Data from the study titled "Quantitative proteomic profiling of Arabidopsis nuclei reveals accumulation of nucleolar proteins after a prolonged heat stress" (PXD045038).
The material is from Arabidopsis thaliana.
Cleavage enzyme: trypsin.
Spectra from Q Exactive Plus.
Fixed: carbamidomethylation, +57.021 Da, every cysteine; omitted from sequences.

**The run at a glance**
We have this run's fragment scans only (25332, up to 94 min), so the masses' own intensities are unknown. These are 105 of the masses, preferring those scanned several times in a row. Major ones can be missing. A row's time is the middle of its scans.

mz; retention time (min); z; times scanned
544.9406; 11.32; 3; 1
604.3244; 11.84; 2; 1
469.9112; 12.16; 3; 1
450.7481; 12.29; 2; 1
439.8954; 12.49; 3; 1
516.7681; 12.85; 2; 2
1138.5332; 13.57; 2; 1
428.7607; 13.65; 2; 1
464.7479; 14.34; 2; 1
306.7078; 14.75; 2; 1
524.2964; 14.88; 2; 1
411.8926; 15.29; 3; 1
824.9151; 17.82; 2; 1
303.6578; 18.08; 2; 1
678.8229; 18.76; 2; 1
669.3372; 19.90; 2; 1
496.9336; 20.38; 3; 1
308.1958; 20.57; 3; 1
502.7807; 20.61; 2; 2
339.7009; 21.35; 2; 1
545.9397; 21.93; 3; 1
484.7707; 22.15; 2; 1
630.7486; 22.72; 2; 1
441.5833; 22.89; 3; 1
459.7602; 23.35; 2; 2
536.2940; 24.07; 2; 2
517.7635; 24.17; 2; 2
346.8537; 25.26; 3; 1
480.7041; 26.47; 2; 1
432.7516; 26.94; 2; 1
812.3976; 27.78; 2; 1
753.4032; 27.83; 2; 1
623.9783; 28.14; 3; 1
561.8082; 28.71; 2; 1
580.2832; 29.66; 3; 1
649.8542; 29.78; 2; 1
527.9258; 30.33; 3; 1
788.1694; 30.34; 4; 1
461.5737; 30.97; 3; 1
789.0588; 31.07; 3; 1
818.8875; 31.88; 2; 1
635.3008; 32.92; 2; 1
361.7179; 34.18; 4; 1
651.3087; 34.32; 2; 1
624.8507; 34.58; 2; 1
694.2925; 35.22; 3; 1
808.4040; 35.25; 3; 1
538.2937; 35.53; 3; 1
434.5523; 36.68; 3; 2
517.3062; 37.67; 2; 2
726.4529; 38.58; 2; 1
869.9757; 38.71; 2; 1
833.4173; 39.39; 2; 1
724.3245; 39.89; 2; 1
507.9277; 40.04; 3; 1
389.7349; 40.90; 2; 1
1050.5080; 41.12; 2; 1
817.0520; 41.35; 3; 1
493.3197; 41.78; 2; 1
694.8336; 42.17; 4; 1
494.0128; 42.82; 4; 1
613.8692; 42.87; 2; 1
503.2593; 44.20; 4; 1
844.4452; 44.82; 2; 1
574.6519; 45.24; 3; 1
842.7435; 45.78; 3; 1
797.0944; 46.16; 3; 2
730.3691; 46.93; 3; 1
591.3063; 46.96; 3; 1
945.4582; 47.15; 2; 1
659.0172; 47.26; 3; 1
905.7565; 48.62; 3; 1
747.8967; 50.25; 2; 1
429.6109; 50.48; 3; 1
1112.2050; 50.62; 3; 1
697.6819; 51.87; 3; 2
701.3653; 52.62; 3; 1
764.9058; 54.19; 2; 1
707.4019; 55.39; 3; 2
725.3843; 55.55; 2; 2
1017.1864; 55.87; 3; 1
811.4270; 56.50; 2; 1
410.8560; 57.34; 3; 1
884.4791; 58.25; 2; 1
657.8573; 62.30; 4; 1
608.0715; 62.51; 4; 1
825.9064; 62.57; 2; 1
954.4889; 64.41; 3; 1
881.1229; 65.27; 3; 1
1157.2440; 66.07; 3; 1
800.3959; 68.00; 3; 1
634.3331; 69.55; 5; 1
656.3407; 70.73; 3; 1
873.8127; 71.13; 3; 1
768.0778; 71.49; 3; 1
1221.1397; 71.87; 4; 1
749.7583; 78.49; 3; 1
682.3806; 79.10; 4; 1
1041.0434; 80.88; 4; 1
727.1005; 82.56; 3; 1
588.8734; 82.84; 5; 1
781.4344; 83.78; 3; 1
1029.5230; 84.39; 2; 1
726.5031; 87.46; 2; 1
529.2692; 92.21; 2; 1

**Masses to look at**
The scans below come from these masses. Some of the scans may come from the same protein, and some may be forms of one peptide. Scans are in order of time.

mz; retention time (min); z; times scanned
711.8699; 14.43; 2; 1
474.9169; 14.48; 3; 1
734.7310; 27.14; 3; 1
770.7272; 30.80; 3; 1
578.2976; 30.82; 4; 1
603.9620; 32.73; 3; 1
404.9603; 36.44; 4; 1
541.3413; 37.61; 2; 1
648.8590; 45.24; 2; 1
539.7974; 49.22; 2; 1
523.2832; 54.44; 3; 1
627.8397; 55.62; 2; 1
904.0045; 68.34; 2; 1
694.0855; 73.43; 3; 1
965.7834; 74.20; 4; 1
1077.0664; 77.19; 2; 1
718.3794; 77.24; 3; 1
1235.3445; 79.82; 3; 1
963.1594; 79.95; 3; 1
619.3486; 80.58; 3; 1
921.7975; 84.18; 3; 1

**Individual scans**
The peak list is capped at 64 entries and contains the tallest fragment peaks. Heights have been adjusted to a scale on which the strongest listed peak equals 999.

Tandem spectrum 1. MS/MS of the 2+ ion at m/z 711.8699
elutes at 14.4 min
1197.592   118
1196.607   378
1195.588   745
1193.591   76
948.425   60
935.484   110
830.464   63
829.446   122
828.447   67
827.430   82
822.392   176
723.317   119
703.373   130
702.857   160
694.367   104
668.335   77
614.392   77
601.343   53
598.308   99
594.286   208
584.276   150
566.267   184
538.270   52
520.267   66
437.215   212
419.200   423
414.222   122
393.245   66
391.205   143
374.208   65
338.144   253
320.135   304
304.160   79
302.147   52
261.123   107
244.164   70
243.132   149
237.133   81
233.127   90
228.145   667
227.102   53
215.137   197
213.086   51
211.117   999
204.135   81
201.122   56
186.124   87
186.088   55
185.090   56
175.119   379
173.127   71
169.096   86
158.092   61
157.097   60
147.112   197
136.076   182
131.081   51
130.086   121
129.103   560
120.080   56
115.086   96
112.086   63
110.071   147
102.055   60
Peak labels: y1 +R = 175.12, y6 = 594.29, y7 +E = 723.32, y8 +V = 822.39, y9 +L = 935.48, y11 +PY = 1195.59, y11++ = 598.31, b2 +AR = 228.15, b5 +PYL = 601.34, b7 +VE = 829.45, y1-NH3 = 158.09, y3-NH3 = 302.15, b2-NH3 = 211.12, parent-H2O++ = 702.86, int. PY-CO = 233.13, int. PY = 261.12, int. PYL = 374.21, immonium E = 102.06, immonium R-NH3 = 112.09, immonium Y = 136.08
Candidate sequences:
#1 ARPYLVESTSGSR [99%]
From: Prohibitin-1, mitochondrial (PHB1, O49460)

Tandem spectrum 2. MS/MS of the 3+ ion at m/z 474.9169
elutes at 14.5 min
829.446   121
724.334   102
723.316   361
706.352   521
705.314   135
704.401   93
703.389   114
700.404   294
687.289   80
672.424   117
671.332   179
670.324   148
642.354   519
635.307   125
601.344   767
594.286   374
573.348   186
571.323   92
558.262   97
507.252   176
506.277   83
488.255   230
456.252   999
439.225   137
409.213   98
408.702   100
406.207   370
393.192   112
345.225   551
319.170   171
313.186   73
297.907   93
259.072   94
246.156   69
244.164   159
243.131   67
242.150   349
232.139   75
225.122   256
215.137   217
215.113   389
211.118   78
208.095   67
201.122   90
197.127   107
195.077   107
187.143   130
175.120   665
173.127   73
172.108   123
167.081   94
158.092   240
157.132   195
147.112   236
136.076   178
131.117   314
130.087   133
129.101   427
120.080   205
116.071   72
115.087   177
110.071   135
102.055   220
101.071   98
The same neutral mass as scan 1, in a different charge state and at about the same time. Recurring here: scan 1's b5, b7, y1, y6 and y7.
Peak labels: y1 +R = 175.12, y3 +GS = 319.17, y4 +S = 406.21, y5 +T = 507.25, y6 +S = 594.29, y7 +E = 723.32, b4 = 488.26, b5 +L = 601.34, b6 +V = 700.40, b7 +E = 829.45, y1-NH3 = 158.09, y7-H2O = 705.31, b2-NH3 = 211.12, a5 = 573.35, immonium E = 102.06, immonium Y = 136.08
Candidate sequences:
#1 ARPYLVESTSGSR [99%]
From: Prohibitin-1, mitochondrial (PHB1, O49460)

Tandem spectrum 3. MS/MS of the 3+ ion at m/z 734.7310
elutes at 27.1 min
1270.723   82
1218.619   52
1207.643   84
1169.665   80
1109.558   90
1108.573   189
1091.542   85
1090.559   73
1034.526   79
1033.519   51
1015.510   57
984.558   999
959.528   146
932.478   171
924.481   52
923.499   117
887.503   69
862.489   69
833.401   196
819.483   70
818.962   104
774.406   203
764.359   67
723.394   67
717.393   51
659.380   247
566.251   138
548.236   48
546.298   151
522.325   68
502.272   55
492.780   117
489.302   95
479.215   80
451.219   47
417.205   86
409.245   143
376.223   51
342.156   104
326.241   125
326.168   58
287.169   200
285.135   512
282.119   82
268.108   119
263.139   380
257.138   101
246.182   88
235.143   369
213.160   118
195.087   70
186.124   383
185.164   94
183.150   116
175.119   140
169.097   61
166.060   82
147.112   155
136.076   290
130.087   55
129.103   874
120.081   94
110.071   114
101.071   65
Peak labels: y1 +R = 175.12, y6 = 546.30, y7 +L = 659.38, y8 +D = 774.41, y9 +I = 887.50, y10 +P = 984.56, y10++ = 492.78, y12 +GK = 1169.67, y13 +T = 1270.72, y17++ = 818.96, y18++ +S = 862.49, y20++ +GH = 959.53, b2 +FH = 285.14, b3 +G = 342.16, b4 +H = 479.22, b5 +S = 566.25, b8 +PAV = 833.40, b8++ = 417.21, b9 +V = 932.48, b10 +T = 1033.52, b11 +G = 1090.56, b12 +K = 1218.62, b5-H2O = 548.24, b10-H2O = 1015.51, a2 = 257.14, a4 = 451.22, int. PA = 169.10, int. GK = 186.12, int. HG = 195.09, int. GHS = 282.12, int. TGK = 287.17, immonium H = 110.07, immonium F = 120.08
Candidate sequences:
#1 FHGHSPAVVTGKPIDLGGSLGR [99%]
From: Glutamate dehydrogenase 2 (GDH2, Q38946) (or a close relative)

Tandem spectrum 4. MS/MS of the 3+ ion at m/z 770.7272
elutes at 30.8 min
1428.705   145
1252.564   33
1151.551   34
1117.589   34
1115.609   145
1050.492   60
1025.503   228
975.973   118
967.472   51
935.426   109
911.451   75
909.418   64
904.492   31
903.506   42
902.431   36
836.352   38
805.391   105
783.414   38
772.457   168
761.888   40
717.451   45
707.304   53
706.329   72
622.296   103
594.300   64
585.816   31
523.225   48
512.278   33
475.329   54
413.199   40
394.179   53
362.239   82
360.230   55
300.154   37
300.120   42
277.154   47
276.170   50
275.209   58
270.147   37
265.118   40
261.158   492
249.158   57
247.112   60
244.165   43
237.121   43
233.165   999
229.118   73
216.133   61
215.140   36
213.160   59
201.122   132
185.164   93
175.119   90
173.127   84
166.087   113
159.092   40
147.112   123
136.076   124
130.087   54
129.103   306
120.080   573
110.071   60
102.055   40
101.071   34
Peak labels: y1 +K = 147.11, y2 +K = 275.21, y3 +S = 362.24, y4 +L = 475.33, y6 +EI = 717.45, y8 +AD = 903.51, y10 +PD = 1115.61, y13 +PTD = 1428.71, y17++ = 911.45, y18++ +E = 975.97, y19++ +V = 1025.50, b2 +FI = 261.16, b3 +V = 360.23, y1-H2O = 129.10, y1-NH3 = 130.09, y17-H2O++ = 902.43, y18-NH3++ = 967.47, b17-H2O++ = 909.42, a2 = 233.17, int. LS-CO = 173.13, int. IV-CO = 185.16, int. LS = 201.12, int. IV = 213.16, int. SK = 216.13, int. VE = 229.12, int. VEA = 300.15, immonium E = 102.06, immonium H = 110.07, immonium F = 120.08
Candidate sequences:
#1 FIVEAANHPTDPDADEILSKK [99%]
From: Glutamate dehydrogenase 2 (GDH2, Q38946)

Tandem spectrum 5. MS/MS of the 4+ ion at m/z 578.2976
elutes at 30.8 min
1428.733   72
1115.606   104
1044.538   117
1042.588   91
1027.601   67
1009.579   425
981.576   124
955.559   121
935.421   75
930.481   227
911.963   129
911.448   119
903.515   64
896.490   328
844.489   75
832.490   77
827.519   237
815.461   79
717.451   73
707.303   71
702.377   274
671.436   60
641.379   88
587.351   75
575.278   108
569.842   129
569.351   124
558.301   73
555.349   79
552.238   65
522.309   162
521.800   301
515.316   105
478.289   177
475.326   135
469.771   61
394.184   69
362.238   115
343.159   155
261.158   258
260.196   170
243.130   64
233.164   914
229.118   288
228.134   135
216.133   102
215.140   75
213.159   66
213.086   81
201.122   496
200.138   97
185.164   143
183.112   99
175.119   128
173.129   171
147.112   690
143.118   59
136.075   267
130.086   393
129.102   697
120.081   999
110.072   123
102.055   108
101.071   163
Same neutral mass as scan 4, in a different charge state and at about the same time. Shared peaks include scan 4's y1, y3, y4, y6, y8, y10, y13 and y17++.
Peak labels: y1 +K = 147.11, y3 +SK = 362.24, y4 +L = 475.33, y6 +EI = 717.45, y7 +D = 832.49, y8 +A = 903.52, y10 +PD = 1115.61, y10++ = 558.30, y13 +PTD = 1428.73, y17++ = 911.45, b2 +FI = 261.16, y1-H2O = 129.10, y1-NH3 = 130.09, y7-NH3 = 815.46, a2 = 233.16, int. AANH = 394.18, immonium E = 102.06, immonium H = 110.07, immonium F = 120.08
Candidate sequences:
#1 FIVEAANHPTDPDADEILSKK [99%]
From: Glutamate dehydrogenase 2 (GDH2, Q38946)

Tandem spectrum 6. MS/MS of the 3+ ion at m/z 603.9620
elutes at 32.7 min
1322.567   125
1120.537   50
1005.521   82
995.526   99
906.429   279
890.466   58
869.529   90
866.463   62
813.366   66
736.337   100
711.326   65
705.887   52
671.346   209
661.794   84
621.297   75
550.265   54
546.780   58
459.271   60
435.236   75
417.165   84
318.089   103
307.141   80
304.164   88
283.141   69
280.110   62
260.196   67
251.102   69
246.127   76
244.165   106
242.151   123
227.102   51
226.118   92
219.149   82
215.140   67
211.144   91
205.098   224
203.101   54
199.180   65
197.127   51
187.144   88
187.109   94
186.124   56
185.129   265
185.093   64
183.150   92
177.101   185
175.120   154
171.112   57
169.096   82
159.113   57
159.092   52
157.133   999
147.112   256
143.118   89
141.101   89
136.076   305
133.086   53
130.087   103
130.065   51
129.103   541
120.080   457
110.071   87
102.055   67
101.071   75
Peak labels: y1 +K = 147.11, y2 +C = 307.14, y3 +K = 435.24, y4 +D = 550.27, y5 +A = 621.30, y6 +D = 736.34, y8 +GL = 906.43, y9 +V = 1005.52, y10 +D = 1120.54, y12 +SD = 1322.57, y12++ = 661.79, y13++ +V = 711.33, y15++ +GF = 813.37, b2 +AI = 185.13, b3 +G = 242.15, y1-H2O = 129.10, y1-NH3 = 130.09, a2 = 157.13, int. IG-CO = 143.12, int. VS-CO = 159.11, int. VS-H2O = 169.10, int. IG = 171.11, int. GF-CO = 177.10, int. VS = 187.11, int. GF = 205.10, int. GFV = 304.16, int. SDD = 318.09, immonium F = 120.08
Candidate sequences:
#1 AIGFVSDDVGLDADKCK [99%]
From: S-adenosylmethionine synthase 1 (SAM1, P23686)

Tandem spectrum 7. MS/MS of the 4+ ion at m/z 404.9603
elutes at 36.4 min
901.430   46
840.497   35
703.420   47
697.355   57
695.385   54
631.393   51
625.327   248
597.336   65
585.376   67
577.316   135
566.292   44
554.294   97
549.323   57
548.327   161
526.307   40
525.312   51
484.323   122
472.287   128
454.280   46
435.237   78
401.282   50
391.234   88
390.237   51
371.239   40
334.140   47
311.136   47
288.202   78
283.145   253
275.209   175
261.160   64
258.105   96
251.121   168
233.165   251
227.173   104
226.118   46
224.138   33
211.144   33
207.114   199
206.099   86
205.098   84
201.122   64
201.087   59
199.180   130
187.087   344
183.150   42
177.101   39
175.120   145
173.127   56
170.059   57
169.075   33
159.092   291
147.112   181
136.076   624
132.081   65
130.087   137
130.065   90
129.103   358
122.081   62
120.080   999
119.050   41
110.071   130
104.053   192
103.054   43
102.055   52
Peak labels: y1 +K = 147.11, y2 +K = 275.21, y3 +D = 390.24, y7 = 840.50, y1-H2O = 129.10, y1-NH3 = 130.09, a2 = 251.12, immonium M = 104.05, immonium H = 110.07, immonium F = 120.08, immonium Y = 136.08
Candidate sequences:
#1 MFYFSTHSLLDKK [90%]
From: Fructokinase-like 2, chloroplastic (FLN2, F4I0K2)

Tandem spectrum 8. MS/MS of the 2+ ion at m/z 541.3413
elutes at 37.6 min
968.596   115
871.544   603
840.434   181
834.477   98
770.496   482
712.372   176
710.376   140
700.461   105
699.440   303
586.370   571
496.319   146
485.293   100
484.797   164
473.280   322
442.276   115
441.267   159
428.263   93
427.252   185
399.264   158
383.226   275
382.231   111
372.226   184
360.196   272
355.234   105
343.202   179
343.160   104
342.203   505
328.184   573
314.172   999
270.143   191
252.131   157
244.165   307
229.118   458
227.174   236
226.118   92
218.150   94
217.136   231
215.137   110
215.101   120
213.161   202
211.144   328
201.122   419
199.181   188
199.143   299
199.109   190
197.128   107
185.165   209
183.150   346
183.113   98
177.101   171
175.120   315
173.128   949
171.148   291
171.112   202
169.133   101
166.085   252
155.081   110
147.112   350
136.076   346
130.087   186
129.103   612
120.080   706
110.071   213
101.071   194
Peak labels: y1 +R = 175.12, y3 +GQ = 360.20, y4 +I = 473.28, y5 +L = 586.37, y6 +I = 699.44, y7 +A = 770.50, y8 +T = 871.54, y9 +P = 968.60, y9++ = 484.80, b2 +LP = 211.14, b4 +TA = 383.23, b5 +I = 496.32, a2 = 183.15, a4 = 355.23, int. PTA = 270.14, int. TAIL = 399.26, immonium Q = 101.07
Candidate sequences:
#1 LPTAILIGQR [99%]
From: hypothetical protein (At3g07640, A0A384LJJ6)

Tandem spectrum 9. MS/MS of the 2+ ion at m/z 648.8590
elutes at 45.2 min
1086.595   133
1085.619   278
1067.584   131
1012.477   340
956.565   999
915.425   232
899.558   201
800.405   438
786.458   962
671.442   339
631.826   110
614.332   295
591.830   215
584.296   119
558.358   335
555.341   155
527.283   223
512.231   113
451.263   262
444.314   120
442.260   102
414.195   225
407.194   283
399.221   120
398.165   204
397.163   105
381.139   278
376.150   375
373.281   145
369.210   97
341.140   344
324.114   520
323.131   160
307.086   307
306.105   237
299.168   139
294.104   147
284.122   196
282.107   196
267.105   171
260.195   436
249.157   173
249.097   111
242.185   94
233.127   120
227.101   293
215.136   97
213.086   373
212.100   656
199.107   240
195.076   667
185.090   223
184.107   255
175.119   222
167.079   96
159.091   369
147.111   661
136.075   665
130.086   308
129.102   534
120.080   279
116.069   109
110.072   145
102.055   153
Peak labels: y1 +K = 147.11, y2 +I = 260.20, y3 +L = 373.28, y4 +A = 444.31, y5 +N = 558.36, y6 +I = 671.44, y7 +D = 786.46, y8 +I = 899.56, y9 +G = 956.57, y10 +E = 1085.62, y11++ +P = 591.83, b2 +NP = 212.10, b3 +E = 341.14, b4 +G = 398.17, y1-H2O = 129.10, y1-NH3 = 130.09, y10-H2O = 1067.58, b2-NH3 = 195.08, b3-H2O = 323.13, b3-NH3 = 324.11, b4-NH3 = 381.14, a2 = 184.11, int. PE-CO = 199.11, int. PE = 227.10, int. PEG = 284.12, int. INA = 299.17, int. GIDI = 399.22, int. DINA = 414.20, int. PEGID = 512.23, immonium E = 102.06
Candidate sequences:
#1 NPEGIDINALIK [99%]
From: Glutamate dehydrogenase 2 (GDH2, Q38946)
Looks chimeric with: LKELAPYDPDWYYIR (3+), giving y1 = 175.12, b2 = 242.19, y3 = 451.26, b5 = 555.34, y5 = 800.41, y6 = 915.43, y7 = 1012.48

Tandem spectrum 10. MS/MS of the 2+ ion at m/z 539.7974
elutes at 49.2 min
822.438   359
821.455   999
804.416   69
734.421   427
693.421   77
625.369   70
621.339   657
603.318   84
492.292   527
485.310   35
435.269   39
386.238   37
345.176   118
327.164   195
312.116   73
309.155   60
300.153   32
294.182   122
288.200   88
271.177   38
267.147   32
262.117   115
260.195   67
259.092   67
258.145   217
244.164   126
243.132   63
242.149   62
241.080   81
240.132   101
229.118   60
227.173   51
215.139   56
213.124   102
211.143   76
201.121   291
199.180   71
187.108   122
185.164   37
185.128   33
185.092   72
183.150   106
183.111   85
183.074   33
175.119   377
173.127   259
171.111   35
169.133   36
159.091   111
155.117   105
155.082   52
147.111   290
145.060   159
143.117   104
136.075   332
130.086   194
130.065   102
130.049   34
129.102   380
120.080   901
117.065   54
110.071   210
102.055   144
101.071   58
Peak labels: y1 +R = 175.12, y2 +L = 288.20, y3 +F = 435.27, y4 +G = 492.29, y5 +E = 621.34, y6 +L = 734.42, y7 +S = 821.46, b2 +SG = 145.06, b3 +L = 258.15, b4 +S = 345.18, y2-NH3 = 271.18, y5-H2O = 603.32, y7-NH3 = 804.42, b3-H2O = 240.13, b4-H2O = 327.16, a2 = 117.07, int. GL-CO = 143.12, int. GL = 171.11, int. LS-CO = 173.13, int. LS-H2O = 183.11, int. LS = 201.12, int. LE-CO = 215.14, int. LE = 243.13, int. LEG = 300.15, immonium E = 102.06, immonium F = 120.08
Candidate sequences:
#1 SGLSLEGFLR [99%]
From: Lysine-specific demethylase JMJ30 (JMJ30, Q8RWR1)

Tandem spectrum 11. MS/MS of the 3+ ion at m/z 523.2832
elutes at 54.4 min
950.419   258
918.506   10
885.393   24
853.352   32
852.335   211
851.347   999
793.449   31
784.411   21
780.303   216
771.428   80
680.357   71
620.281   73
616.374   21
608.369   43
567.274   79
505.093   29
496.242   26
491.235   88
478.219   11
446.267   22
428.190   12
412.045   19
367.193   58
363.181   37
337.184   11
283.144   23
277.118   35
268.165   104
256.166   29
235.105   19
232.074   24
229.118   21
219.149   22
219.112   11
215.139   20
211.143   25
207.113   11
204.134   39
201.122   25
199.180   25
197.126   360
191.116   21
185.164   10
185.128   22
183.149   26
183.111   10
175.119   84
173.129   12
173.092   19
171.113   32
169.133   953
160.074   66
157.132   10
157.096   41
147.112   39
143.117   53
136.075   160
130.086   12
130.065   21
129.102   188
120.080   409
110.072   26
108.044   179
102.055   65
Peak labels: y1 +K = 147.11, y2 +G = 204.13, y3 +Y = 367.19, y4 +E = 496.24, y5 +A = 567.27, y6 +L = 680.36, y7 +L = 793.45, b2 +GV = 157.10, b3 +V = 256.17, y1-NH3 = 130.09, y4-H2O = 478.22, a2 = 129.10, immonium E = 102.06, immonium F = 120.08, immonium Y = 136.08
Candidate sequences:
#1 GVVFATEALLAEYGK [99%]
From: Glutamate dehydrogenase 2 (GDH2, Q38946)

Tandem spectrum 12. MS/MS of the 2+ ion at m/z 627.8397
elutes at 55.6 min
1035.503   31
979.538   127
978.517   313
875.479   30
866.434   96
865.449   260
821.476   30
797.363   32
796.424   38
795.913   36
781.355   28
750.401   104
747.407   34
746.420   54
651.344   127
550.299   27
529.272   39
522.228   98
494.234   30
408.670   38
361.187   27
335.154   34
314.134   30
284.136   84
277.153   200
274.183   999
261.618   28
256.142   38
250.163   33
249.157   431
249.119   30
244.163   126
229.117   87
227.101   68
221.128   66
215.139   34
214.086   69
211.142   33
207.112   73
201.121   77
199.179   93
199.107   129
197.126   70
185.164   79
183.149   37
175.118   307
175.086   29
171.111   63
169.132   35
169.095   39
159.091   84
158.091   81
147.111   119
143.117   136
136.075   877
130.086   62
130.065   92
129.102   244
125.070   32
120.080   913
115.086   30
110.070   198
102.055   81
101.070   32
Peak labels: y1 +R = 175.12, y4 +EVF = 550.30, y5 +T = 651.34, y6 +V = 750.40, y7 +D = 865.45, y8 +I = 978.52, b2 +YL = 277.15, y1-NH3 = 158.09, a2 = 249.16, int. VT = 201.12, int. ID = 229.12, immonium E = 102.06, immonium F = 120.08, immonium Y = 136.08
Candidate sequences:
#1 YLIDVTEVFR [99%]
From: Protein cornichon homolog 1 (At3g12180, Q9C7D7)

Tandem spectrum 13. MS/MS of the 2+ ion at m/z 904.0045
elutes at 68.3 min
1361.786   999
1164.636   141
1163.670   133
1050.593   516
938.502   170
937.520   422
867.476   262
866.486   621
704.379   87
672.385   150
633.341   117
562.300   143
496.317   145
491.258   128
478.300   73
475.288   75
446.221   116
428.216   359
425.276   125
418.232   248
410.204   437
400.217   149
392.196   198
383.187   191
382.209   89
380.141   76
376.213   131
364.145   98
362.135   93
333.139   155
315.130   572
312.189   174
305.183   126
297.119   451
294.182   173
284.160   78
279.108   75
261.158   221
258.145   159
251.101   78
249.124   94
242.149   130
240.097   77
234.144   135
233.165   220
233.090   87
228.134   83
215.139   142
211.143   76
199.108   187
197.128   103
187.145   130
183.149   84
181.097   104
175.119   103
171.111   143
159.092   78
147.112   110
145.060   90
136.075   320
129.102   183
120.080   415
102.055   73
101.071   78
Peak labels: y1 +K = 147.11, y2 +S = 234.14, y3 +A = 305.18, y4 +A = 376.21, y5 +V = 475.29, y8 +PFF = 866.49, y9 +A = 937.52, y10 +I = 1050.59, y11 +I = 1163.67, y13 +PT = 1361.79, b2 +GS = 145.06, b4 +ST = 333.14, b5 +L = 446.22, y1-H2O = 129.10, y13-H2O++ = 672.39, b4-H2O = 315.13, b5-H2O = 428.22, int. VA = 171.11, int. PT-H2O = 181.10, int. LP-CO = 183.15, int. TL-CO = 187.15, int. TL-H2O = 197.13, int. PT = 199.11, int. LP = 211.14, int. TL = 215.14, int. VAA = 242.15, int. TLP-H2O = 294.18, int. TLP = 312.19, int. PFF = 392.20, int. LPTI = 425.28, int. PFFVA = 562.30, int. PFFVAA = 633.34, immonium F = 120.08
Candidate sequences:
#1 GSSTLPTIIAPFFVAASK [99%]
From: hypothetical protein (At3g07640, A0A384LJJ6)

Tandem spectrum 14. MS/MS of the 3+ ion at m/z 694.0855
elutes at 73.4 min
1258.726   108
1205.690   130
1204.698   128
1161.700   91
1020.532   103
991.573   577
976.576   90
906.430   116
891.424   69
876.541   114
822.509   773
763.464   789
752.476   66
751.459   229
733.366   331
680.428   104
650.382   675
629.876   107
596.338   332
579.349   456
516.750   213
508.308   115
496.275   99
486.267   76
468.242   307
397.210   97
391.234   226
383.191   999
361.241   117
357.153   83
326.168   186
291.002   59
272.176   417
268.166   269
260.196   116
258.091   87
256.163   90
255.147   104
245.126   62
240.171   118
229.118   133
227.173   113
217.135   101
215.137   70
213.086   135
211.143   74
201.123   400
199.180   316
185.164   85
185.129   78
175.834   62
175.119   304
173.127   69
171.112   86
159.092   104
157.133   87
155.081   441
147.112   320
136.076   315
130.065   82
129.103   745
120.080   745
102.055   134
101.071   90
Peak labels: y1 +K = 147.11, y2 +L = 260.20, y3 +T = 361.24, y4 +F = 508.31, y5 +A = 579.35, y6 +A = 650.38, y7 +L = 763.46, y8 +I = 876.54, y9 +D = 991.57, y11 +GI = 1161.70, y12 +P = 1258.73, y12++ = 629.88, b2 +LL = 227.17, b6 = 680.43, b7 +A = 751.46, b8 +A = 822.51, b10 +PG = 976.58, b12 +ID = 1204.70, y1-H2O = 129.10, a2 = 199.18, int. PG = 155.08, int. IA-CO = 157.13, int. GI = 171.11, int. IA = 185.13, int. DI-CO = 201.12, int. PD = 213.09, int. TL = 215.14, int. DI = 229.12, int. IAA = 256.16, int. PDI = 326.17, int. PGID = 383.19, int. PDIAA = 468.24, int. PGIDI = 496.28, immonium F = 120.08
Candidate sequences:
#1 LLKPDIAAPGIDILAAFTLK [99%]
From: Subtilisin-like protease SBT4.14 (SBT4.14, Q9LLL8)

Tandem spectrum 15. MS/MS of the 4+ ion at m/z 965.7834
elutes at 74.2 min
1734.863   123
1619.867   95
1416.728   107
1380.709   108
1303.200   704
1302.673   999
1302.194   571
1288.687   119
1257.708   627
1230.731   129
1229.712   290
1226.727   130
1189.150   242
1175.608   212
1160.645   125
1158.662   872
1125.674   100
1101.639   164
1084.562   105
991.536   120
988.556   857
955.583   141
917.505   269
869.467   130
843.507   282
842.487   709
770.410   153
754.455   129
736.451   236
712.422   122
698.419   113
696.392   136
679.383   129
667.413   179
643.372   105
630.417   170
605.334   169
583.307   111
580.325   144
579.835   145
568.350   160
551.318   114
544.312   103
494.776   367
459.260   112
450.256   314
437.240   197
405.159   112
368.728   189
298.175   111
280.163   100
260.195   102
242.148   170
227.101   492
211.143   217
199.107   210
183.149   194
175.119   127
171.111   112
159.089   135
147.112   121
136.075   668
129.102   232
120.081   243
Peak labels: y1 +K = 147.11, y2 +L = 260.20, y5 +KEI = 630.42, y7 +PD = 842.49, y8 +I = 955.58, y10 +GL = 1125.67, y11 +T = 1226.73, y14 +TYE = 1619.87, y21++ = 1189.15, y23++ +PE = 1302.19, b5 = 568.35, b6 +V = 667.41, b7 +S = 754.46, b8 +Y = 917.51, b8++ = 459.26, b9 +A = 988.56, b9++ = 494.78, b10 +I = 1101.64, b10++ = 551.32, b11 +G = 1158.66, b11++ = 579.84, b12 +V = 1257.71, y1-H2O = 129.10, b7-H2O = 736.45, b7-H2O++ = 368.73, b8-H2O++ = 450.26, int. IG = 171.11, int. PL-CO = 183.15, int. PE-CO = 199.11, int. PL = 211.14, int. PE = 227.10, int. AIG = 242.15, int. PLS-H2O = 280.16, int. PLS = 298.18, int. PEPL = 437.24, int. PLSVF = 544.31, int. PDKEI = 583.31, int. PLSVFV = 643.37, int. PDKEIL = 696.39, immonium F = 120.08, immonium Y = 136.08
Candidate sequences:
#1 RALVQVSYAIGVPEPLSVFVDTYETGLIPDKEILK [99%]
From: S-adenosylmethionine synthase 1 (SAM1, P23686)

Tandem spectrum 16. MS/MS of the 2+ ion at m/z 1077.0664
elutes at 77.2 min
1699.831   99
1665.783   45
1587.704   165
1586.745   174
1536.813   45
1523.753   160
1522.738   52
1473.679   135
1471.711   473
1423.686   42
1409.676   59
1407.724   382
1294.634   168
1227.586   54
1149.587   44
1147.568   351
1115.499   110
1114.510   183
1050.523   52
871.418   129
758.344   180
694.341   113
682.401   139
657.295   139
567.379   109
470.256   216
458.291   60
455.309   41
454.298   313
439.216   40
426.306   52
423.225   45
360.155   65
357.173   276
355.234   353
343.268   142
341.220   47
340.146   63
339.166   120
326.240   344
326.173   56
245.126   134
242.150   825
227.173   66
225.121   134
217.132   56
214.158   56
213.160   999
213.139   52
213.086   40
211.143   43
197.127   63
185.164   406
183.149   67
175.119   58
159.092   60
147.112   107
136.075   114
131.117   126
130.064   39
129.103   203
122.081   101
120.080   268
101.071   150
Peak labels: y1 +K = 147.11, y3 +FE = 423.23, y5 +SM[Oxidation] = 657.30, y6 +T = 758.34, y7 +L = 871.42, y9 +NE = 1114.51, y10 +L = 1227.59, y12 +PF = 1471.71, y13 +D = 1586.75, y14 +L = 1699.83, b2 +VL = 213.16, b3 +L = 326.24, b4 +Q = 454.30, b5 +L = 567.38, b6 +D = 682.40, y1-H2O = 129.10, y6-CH4SO = 694.34, y13-CH4SO = 1522.74, a2 = 185.16, a4 = 426.31, int. DP = 213.09, int. PF-CO = 217.13, int. LL = 227.17, int. LQ = 242.15, int. PF = 245.13, int. LLQ = 355.23, int. DPF = 360.16, immonium Q = 101.07, immonium F = 120.08
Candidate sequences:
#1 VLLQLDPFLNELTSM[Oxidation]FEK [99%]
From: Signal recognition particle 14 kDa protein (SRP14, O04421)

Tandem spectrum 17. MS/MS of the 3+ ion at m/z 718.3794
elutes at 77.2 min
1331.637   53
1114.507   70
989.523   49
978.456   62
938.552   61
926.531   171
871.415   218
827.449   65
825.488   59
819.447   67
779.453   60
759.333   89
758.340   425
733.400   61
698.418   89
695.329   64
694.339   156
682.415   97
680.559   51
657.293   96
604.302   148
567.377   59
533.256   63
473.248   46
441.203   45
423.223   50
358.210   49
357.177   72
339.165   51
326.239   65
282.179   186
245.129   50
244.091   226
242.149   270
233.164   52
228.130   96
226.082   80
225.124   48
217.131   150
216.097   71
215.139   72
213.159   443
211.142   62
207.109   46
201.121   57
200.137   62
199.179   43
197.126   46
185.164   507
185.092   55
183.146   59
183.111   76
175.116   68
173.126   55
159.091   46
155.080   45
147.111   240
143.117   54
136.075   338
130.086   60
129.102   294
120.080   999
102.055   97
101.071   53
The same neutral mass as scan 16, in a different charge state and at about the same time. Shared peaks include scan 16's b5, b6, y1, y3, y5, y6, y7 and y9.
Peak labels: y1 +K = 147.11, y3 +FE = 423.22, y5 +SM[Oxidation] = 657.29, y6 +T = 758.34, y7 +L = 871.42, y9 +NE = 1114.51, b2 +VL = 213.16, b3 +L = 326.24, b5 +QL = 567.38, b6 +D = 682.42, b7 +P = 779.45, b8 +F = 926.53, y1-H2O = 129.10, y1-NH3 = 130.09, y6-CH4SO = 694.34, a2 = 185.16, int. LT-H2O = 197.13, int. LT = 215.14, int. NE-CO = 216.10, int. PF-CO = 217.13, int. NE-H2O = 226.08, int. LQ = 242.15, int. NE = 244.09, int. PF = 245.13, int. QLD = 357.18, int. PFL = 358.21, immonium Q = 101.07, immonium E = 102.06, immonium F = 120.08
Candidate sequences:
#1 VLLQLDPFLNELTSM[Oxidation]FEK [99%]
From: Signal recognition particle 14 kDa protein (SRP14, O04421)

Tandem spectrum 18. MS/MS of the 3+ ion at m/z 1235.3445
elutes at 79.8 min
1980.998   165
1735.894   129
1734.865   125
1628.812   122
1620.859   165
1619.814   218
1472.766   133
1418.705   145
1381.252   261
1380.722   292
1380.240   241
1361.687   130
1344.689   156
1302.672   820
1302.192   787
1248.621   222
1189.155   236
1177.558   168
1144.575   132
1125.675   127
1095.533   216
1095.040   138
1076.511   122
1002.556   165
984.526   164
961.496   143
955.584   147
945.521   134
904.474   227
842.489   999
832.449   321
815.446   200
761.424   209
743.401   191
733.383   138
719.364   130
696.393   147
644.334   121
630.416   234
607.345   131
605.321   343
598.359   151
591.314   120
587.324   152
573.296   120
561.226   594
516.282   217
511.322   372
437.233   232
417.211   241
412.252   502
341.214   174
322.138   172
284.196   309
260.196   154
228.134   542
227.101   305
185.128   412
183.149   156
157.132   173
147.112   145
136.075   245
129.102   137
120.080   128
Against scan 15, the neutral mass is about 156.09 Da lighter. The peaks in common include that scan's y1, y2, y5, y7, y8, y10, y21++ and y23++. Shifted by that mass: that scan's b5 to 412.25 (b4 here), b6 to 511.32 (b5 here), b7 to 598.36 (b6 here), b8 to 761.42 (b7 here), b9 to 832.45 (b8 here).
Peak labels: y1 +K = 147.11, y2 +L = 260.20, y5 +KEI = 630.42, y7 +PD = 842.49, y8 +I = 955.58, y10 +GL = 1125.68, y21++ = 1189.16, y23++ +PE = 1302.19, y25++ +GV = 1380.24, b2 +AL = 185.13, b3 +V = 284.20, b4 +Q = 412.25, b5 +V = 511.32, b6 +S = 598.36, b7 +Y = 761.42, b8 +A = 832.45, b10 +IG = 1002.56, y1-H2O = 129.10, b7-H2O = 743.40, a2 = 157.13, int. PE = 227.10, int. VQ = 228.13, int. SYA = 322.14, int. PDKEIL = 696.39, immonium F = 120.08, immonium Y = 136.08
Candidate sequences:
#1 ALVQVSYAIGVPEPLSVFVDTYETGLIPDKEILK [99%]
From: S-adenosylmethionine synthase 1 (SAM1, P23686)

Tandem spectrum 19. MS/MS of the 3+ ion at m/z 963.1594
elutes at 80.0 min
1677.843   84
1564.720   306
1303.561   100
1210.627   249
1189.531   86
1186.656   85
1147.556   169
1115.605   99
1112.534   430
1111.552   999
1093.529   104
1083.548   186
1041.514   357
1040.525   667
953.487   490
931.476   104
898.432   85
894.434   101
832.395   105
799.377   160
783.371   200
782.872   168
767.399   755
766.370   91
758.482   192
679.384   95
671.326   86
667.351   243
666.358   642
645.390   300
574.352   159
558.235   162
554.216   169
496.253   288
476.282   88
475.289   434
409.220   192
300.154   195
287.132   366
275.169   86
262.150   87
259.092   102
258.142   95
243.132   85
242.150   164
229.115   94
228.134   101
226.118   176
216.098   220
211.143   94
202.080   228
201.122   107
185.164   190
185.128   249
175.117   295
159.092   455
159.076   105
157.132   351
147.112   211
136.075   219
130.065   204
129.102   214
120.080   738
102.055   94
Peak labels: y1 +R = 175.12, y2 +S = 262.15, y3 +F = 409.22, y4 +S = 496.25, y6 +GL = 666.36, y7 +T = 767.40, y8 +W = 953.49, y9 +S = 1040.53, y10 +A = 1111.55, y11 +V = 1210.63, b2 +AL = 185.13, b3 +D = 300.15, b5 +EE = 558.24, b6 +L = 671.33, b7 +Q = 799.38, b14 = 1564.72, b14++ = 782.87, b15 +L = 1677.84, y10-H2O = 1093.53, a2 = 157.13, int. TG = 159.08, int. LS = 201.12, int. QV = 228.13, int. LQ = 242.15, int. EL = 243.13, int. EE = 259.09, immonium E = 102.06, immonium F = 120.08, immonium W = 159.09, b14++ 13C = 783.37
Candidate sequences:
#1 ALDEELQVIHETGELVASWTGLSFSR [99%]
From: hypothetical protein (At3g07640, A0A384LJJ6)

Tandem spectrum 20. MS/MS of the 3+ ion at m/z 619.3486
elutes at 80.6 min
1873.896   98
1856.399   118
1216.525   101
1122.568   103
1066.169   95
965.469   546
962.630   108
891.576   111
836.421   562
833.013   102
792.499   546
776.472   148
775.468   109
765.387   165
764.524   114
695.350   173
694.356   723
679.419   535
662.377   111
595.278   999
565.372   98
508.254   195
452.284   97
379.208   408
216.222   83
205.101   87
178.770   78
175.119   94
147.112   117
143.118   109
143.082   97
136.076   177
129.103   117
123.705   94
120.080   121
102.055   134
Peak labels: y1 +R = 175.12, y3 +GF = 379.21, y4 +E = 508.25, y5 +S = 595.28, y6 +V = 694.36, y7 +A = 765.39, y8 +A = 836.42, y9 +E = 965.47, b6 = 565.37, b7 +N = 679.42, b8 +L = 792.50, b9 +V = 891.58, b7-NH3 = 662.38, b8-NH3 = 775.47, int. AA = 143.08, int. PLGLA = 452.28, immonium E = 102.06, immonium F = 120.08
Candidate sequences:
#1 LPLGLANLVEAAVSEGFR [99%]
From: Nudix hydrolase 7 (NUDT7, Q9SU14)

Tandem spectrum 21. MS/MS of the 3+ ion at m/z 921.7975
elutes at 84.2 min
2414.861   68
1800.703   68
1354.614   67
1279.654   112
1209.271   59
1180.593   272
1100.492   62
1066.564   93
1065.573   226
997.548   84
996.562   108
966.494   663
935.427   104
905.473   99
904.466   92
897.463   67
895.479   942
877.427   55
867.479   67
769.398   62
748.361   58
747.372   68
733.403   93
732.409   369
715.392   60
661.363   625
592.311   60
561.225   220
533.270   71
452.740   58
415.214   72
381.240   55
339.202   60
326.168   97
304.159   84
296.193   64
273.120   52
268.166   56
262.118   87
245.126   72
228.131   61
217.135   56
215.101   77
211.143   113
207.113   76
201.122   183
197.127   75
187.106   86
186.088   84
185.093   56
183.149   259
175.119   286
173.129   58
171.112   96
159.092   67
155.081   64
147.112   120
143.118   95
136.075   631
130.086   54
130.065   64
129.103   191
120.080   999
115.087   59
Peak labels: y1 +R = 175.12, y2 +E = 304.16, y5 +PFI = 661.36, y6 +A = 732.41, y7 +Y = 895.48, y8 +A = 966.49, y9 +V = 1065.57, y10 +D = 1180.59, y11 +V = 1279.65, b2 +FN = 262.12, y16-H2O++ = 897.46, b8-NH3 = 935.43, b12-NH3 = 1354.61, int. LG-CO = 143.12, int. GP = 155.08, int. LG = 171.11, int. SL-CO = 173.13, int. GQ = 186.09, int. VD-CO = 187.11, int. SL = 201.12, int. VD = 215.10, int. PF = 245.13, int. SLVD = 415.21, immonium F = 120.08, immonium Y = 136.08
Candidate sequences:
#1 FNEGPFFLGQFSLVDVAYAPFIER [90%]
From: Glutathione S-transferase L2, chloroplastic (GSTL2, Q9M2W2)

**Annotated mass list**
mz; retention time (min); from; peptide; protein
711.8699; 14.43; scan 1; ARPYLVESTSGSR; PHB1
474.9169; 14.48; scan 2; ARPYLVESTSGSR; PHB1
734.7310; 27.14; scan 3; FHGHSPAVVTGKPIDLGGSLGR; GDH2 (or a close relative)
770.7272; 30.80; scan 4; FIVEAANHPTDPDADEILSKK; GDH2
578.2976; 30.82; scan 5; FIVEAANHPTDPDADEILSKK; GDH2
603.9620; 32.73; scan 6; AIGFVSDDVGLDADKCK; SAM1
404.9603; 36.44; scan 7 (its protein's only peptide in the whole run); MFYFSTHSLLDKK; FLN2 (rests on one peptide)
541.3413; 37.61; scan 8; LPTAILIGQR; hypothetical protein (A0A384LJJ6)
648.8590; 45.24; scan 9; NPEGIDINALIK; GDH2
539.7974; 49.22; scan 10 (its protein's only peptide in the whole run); SGLSLEGFLR; JMJ30 (rests on one peptide)
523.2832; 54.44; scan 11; GVVFATEALLAEYGK; GDH2
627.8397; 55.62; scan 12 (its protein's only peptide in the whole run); YLIDVTEVFR; At3g12180 (rests on one peptide)
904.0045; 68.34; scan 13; GSSTLPTIIAPFFVAASK; hypothetical protein (A0A384LJJ6)
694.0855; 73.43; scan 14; LLKPDIAAPGIDILAAFTLK; SBT4.14
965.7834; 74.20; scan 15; RALVQVSYAIGVPEPLSVFVDTYETGLIPDKEILK; SAM1
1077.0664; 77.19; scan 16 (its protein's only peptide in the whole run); VLLQLDPFLNELTSM[Oxidation]FEK; SRP14 (rests on one peptide)
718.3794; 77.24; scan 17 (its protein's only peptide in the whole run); VLLQLDPFLNELTSM[Oxidation]FEK; SRP14 (rests on one peptide)
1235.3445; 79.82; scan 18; ALVQVSYAIGVPEPLSVFVDTYETGLIPDKEILK; SAM1
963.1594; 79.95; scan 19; ALDEELQVIHETGELVASWTGLSFSR; hypothetical protein (A0A384LJJ6)
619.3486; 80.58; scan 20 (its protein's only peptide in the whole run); LPLGLANLVEAAVSEGFR; NUDT7 (rests on one peptide)
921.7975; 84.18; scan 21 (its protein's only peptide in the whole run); FNEGPFFLGQFSLVDVAYAPFIER; GSTL2 (rests on one peptide)

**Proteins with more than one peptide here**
- Scans 3, 4, 5, 9 and 11: 4 peptides of Glutamate dehydrogenase 2 (GDH2, Q38946). These scans cover residues 160-181, 188-202, 244-255 and 306-326 of its 411 residues. 1 of the peptides could also come from a close relative.
- Scans 6, 15 and 18: 3 peptides of S-adenosylmethionine synthase 1 (SAM1, P23686). These scans cover residues 75-91 and 301-335 of its 393 residues.
- Scans 8, 13 and 19: 3 peptides of hypothetical protein (At3g07640, A0A384LJJ6). These scans cover residues 97-114, 176-185 and 193-218 of its 241 residues.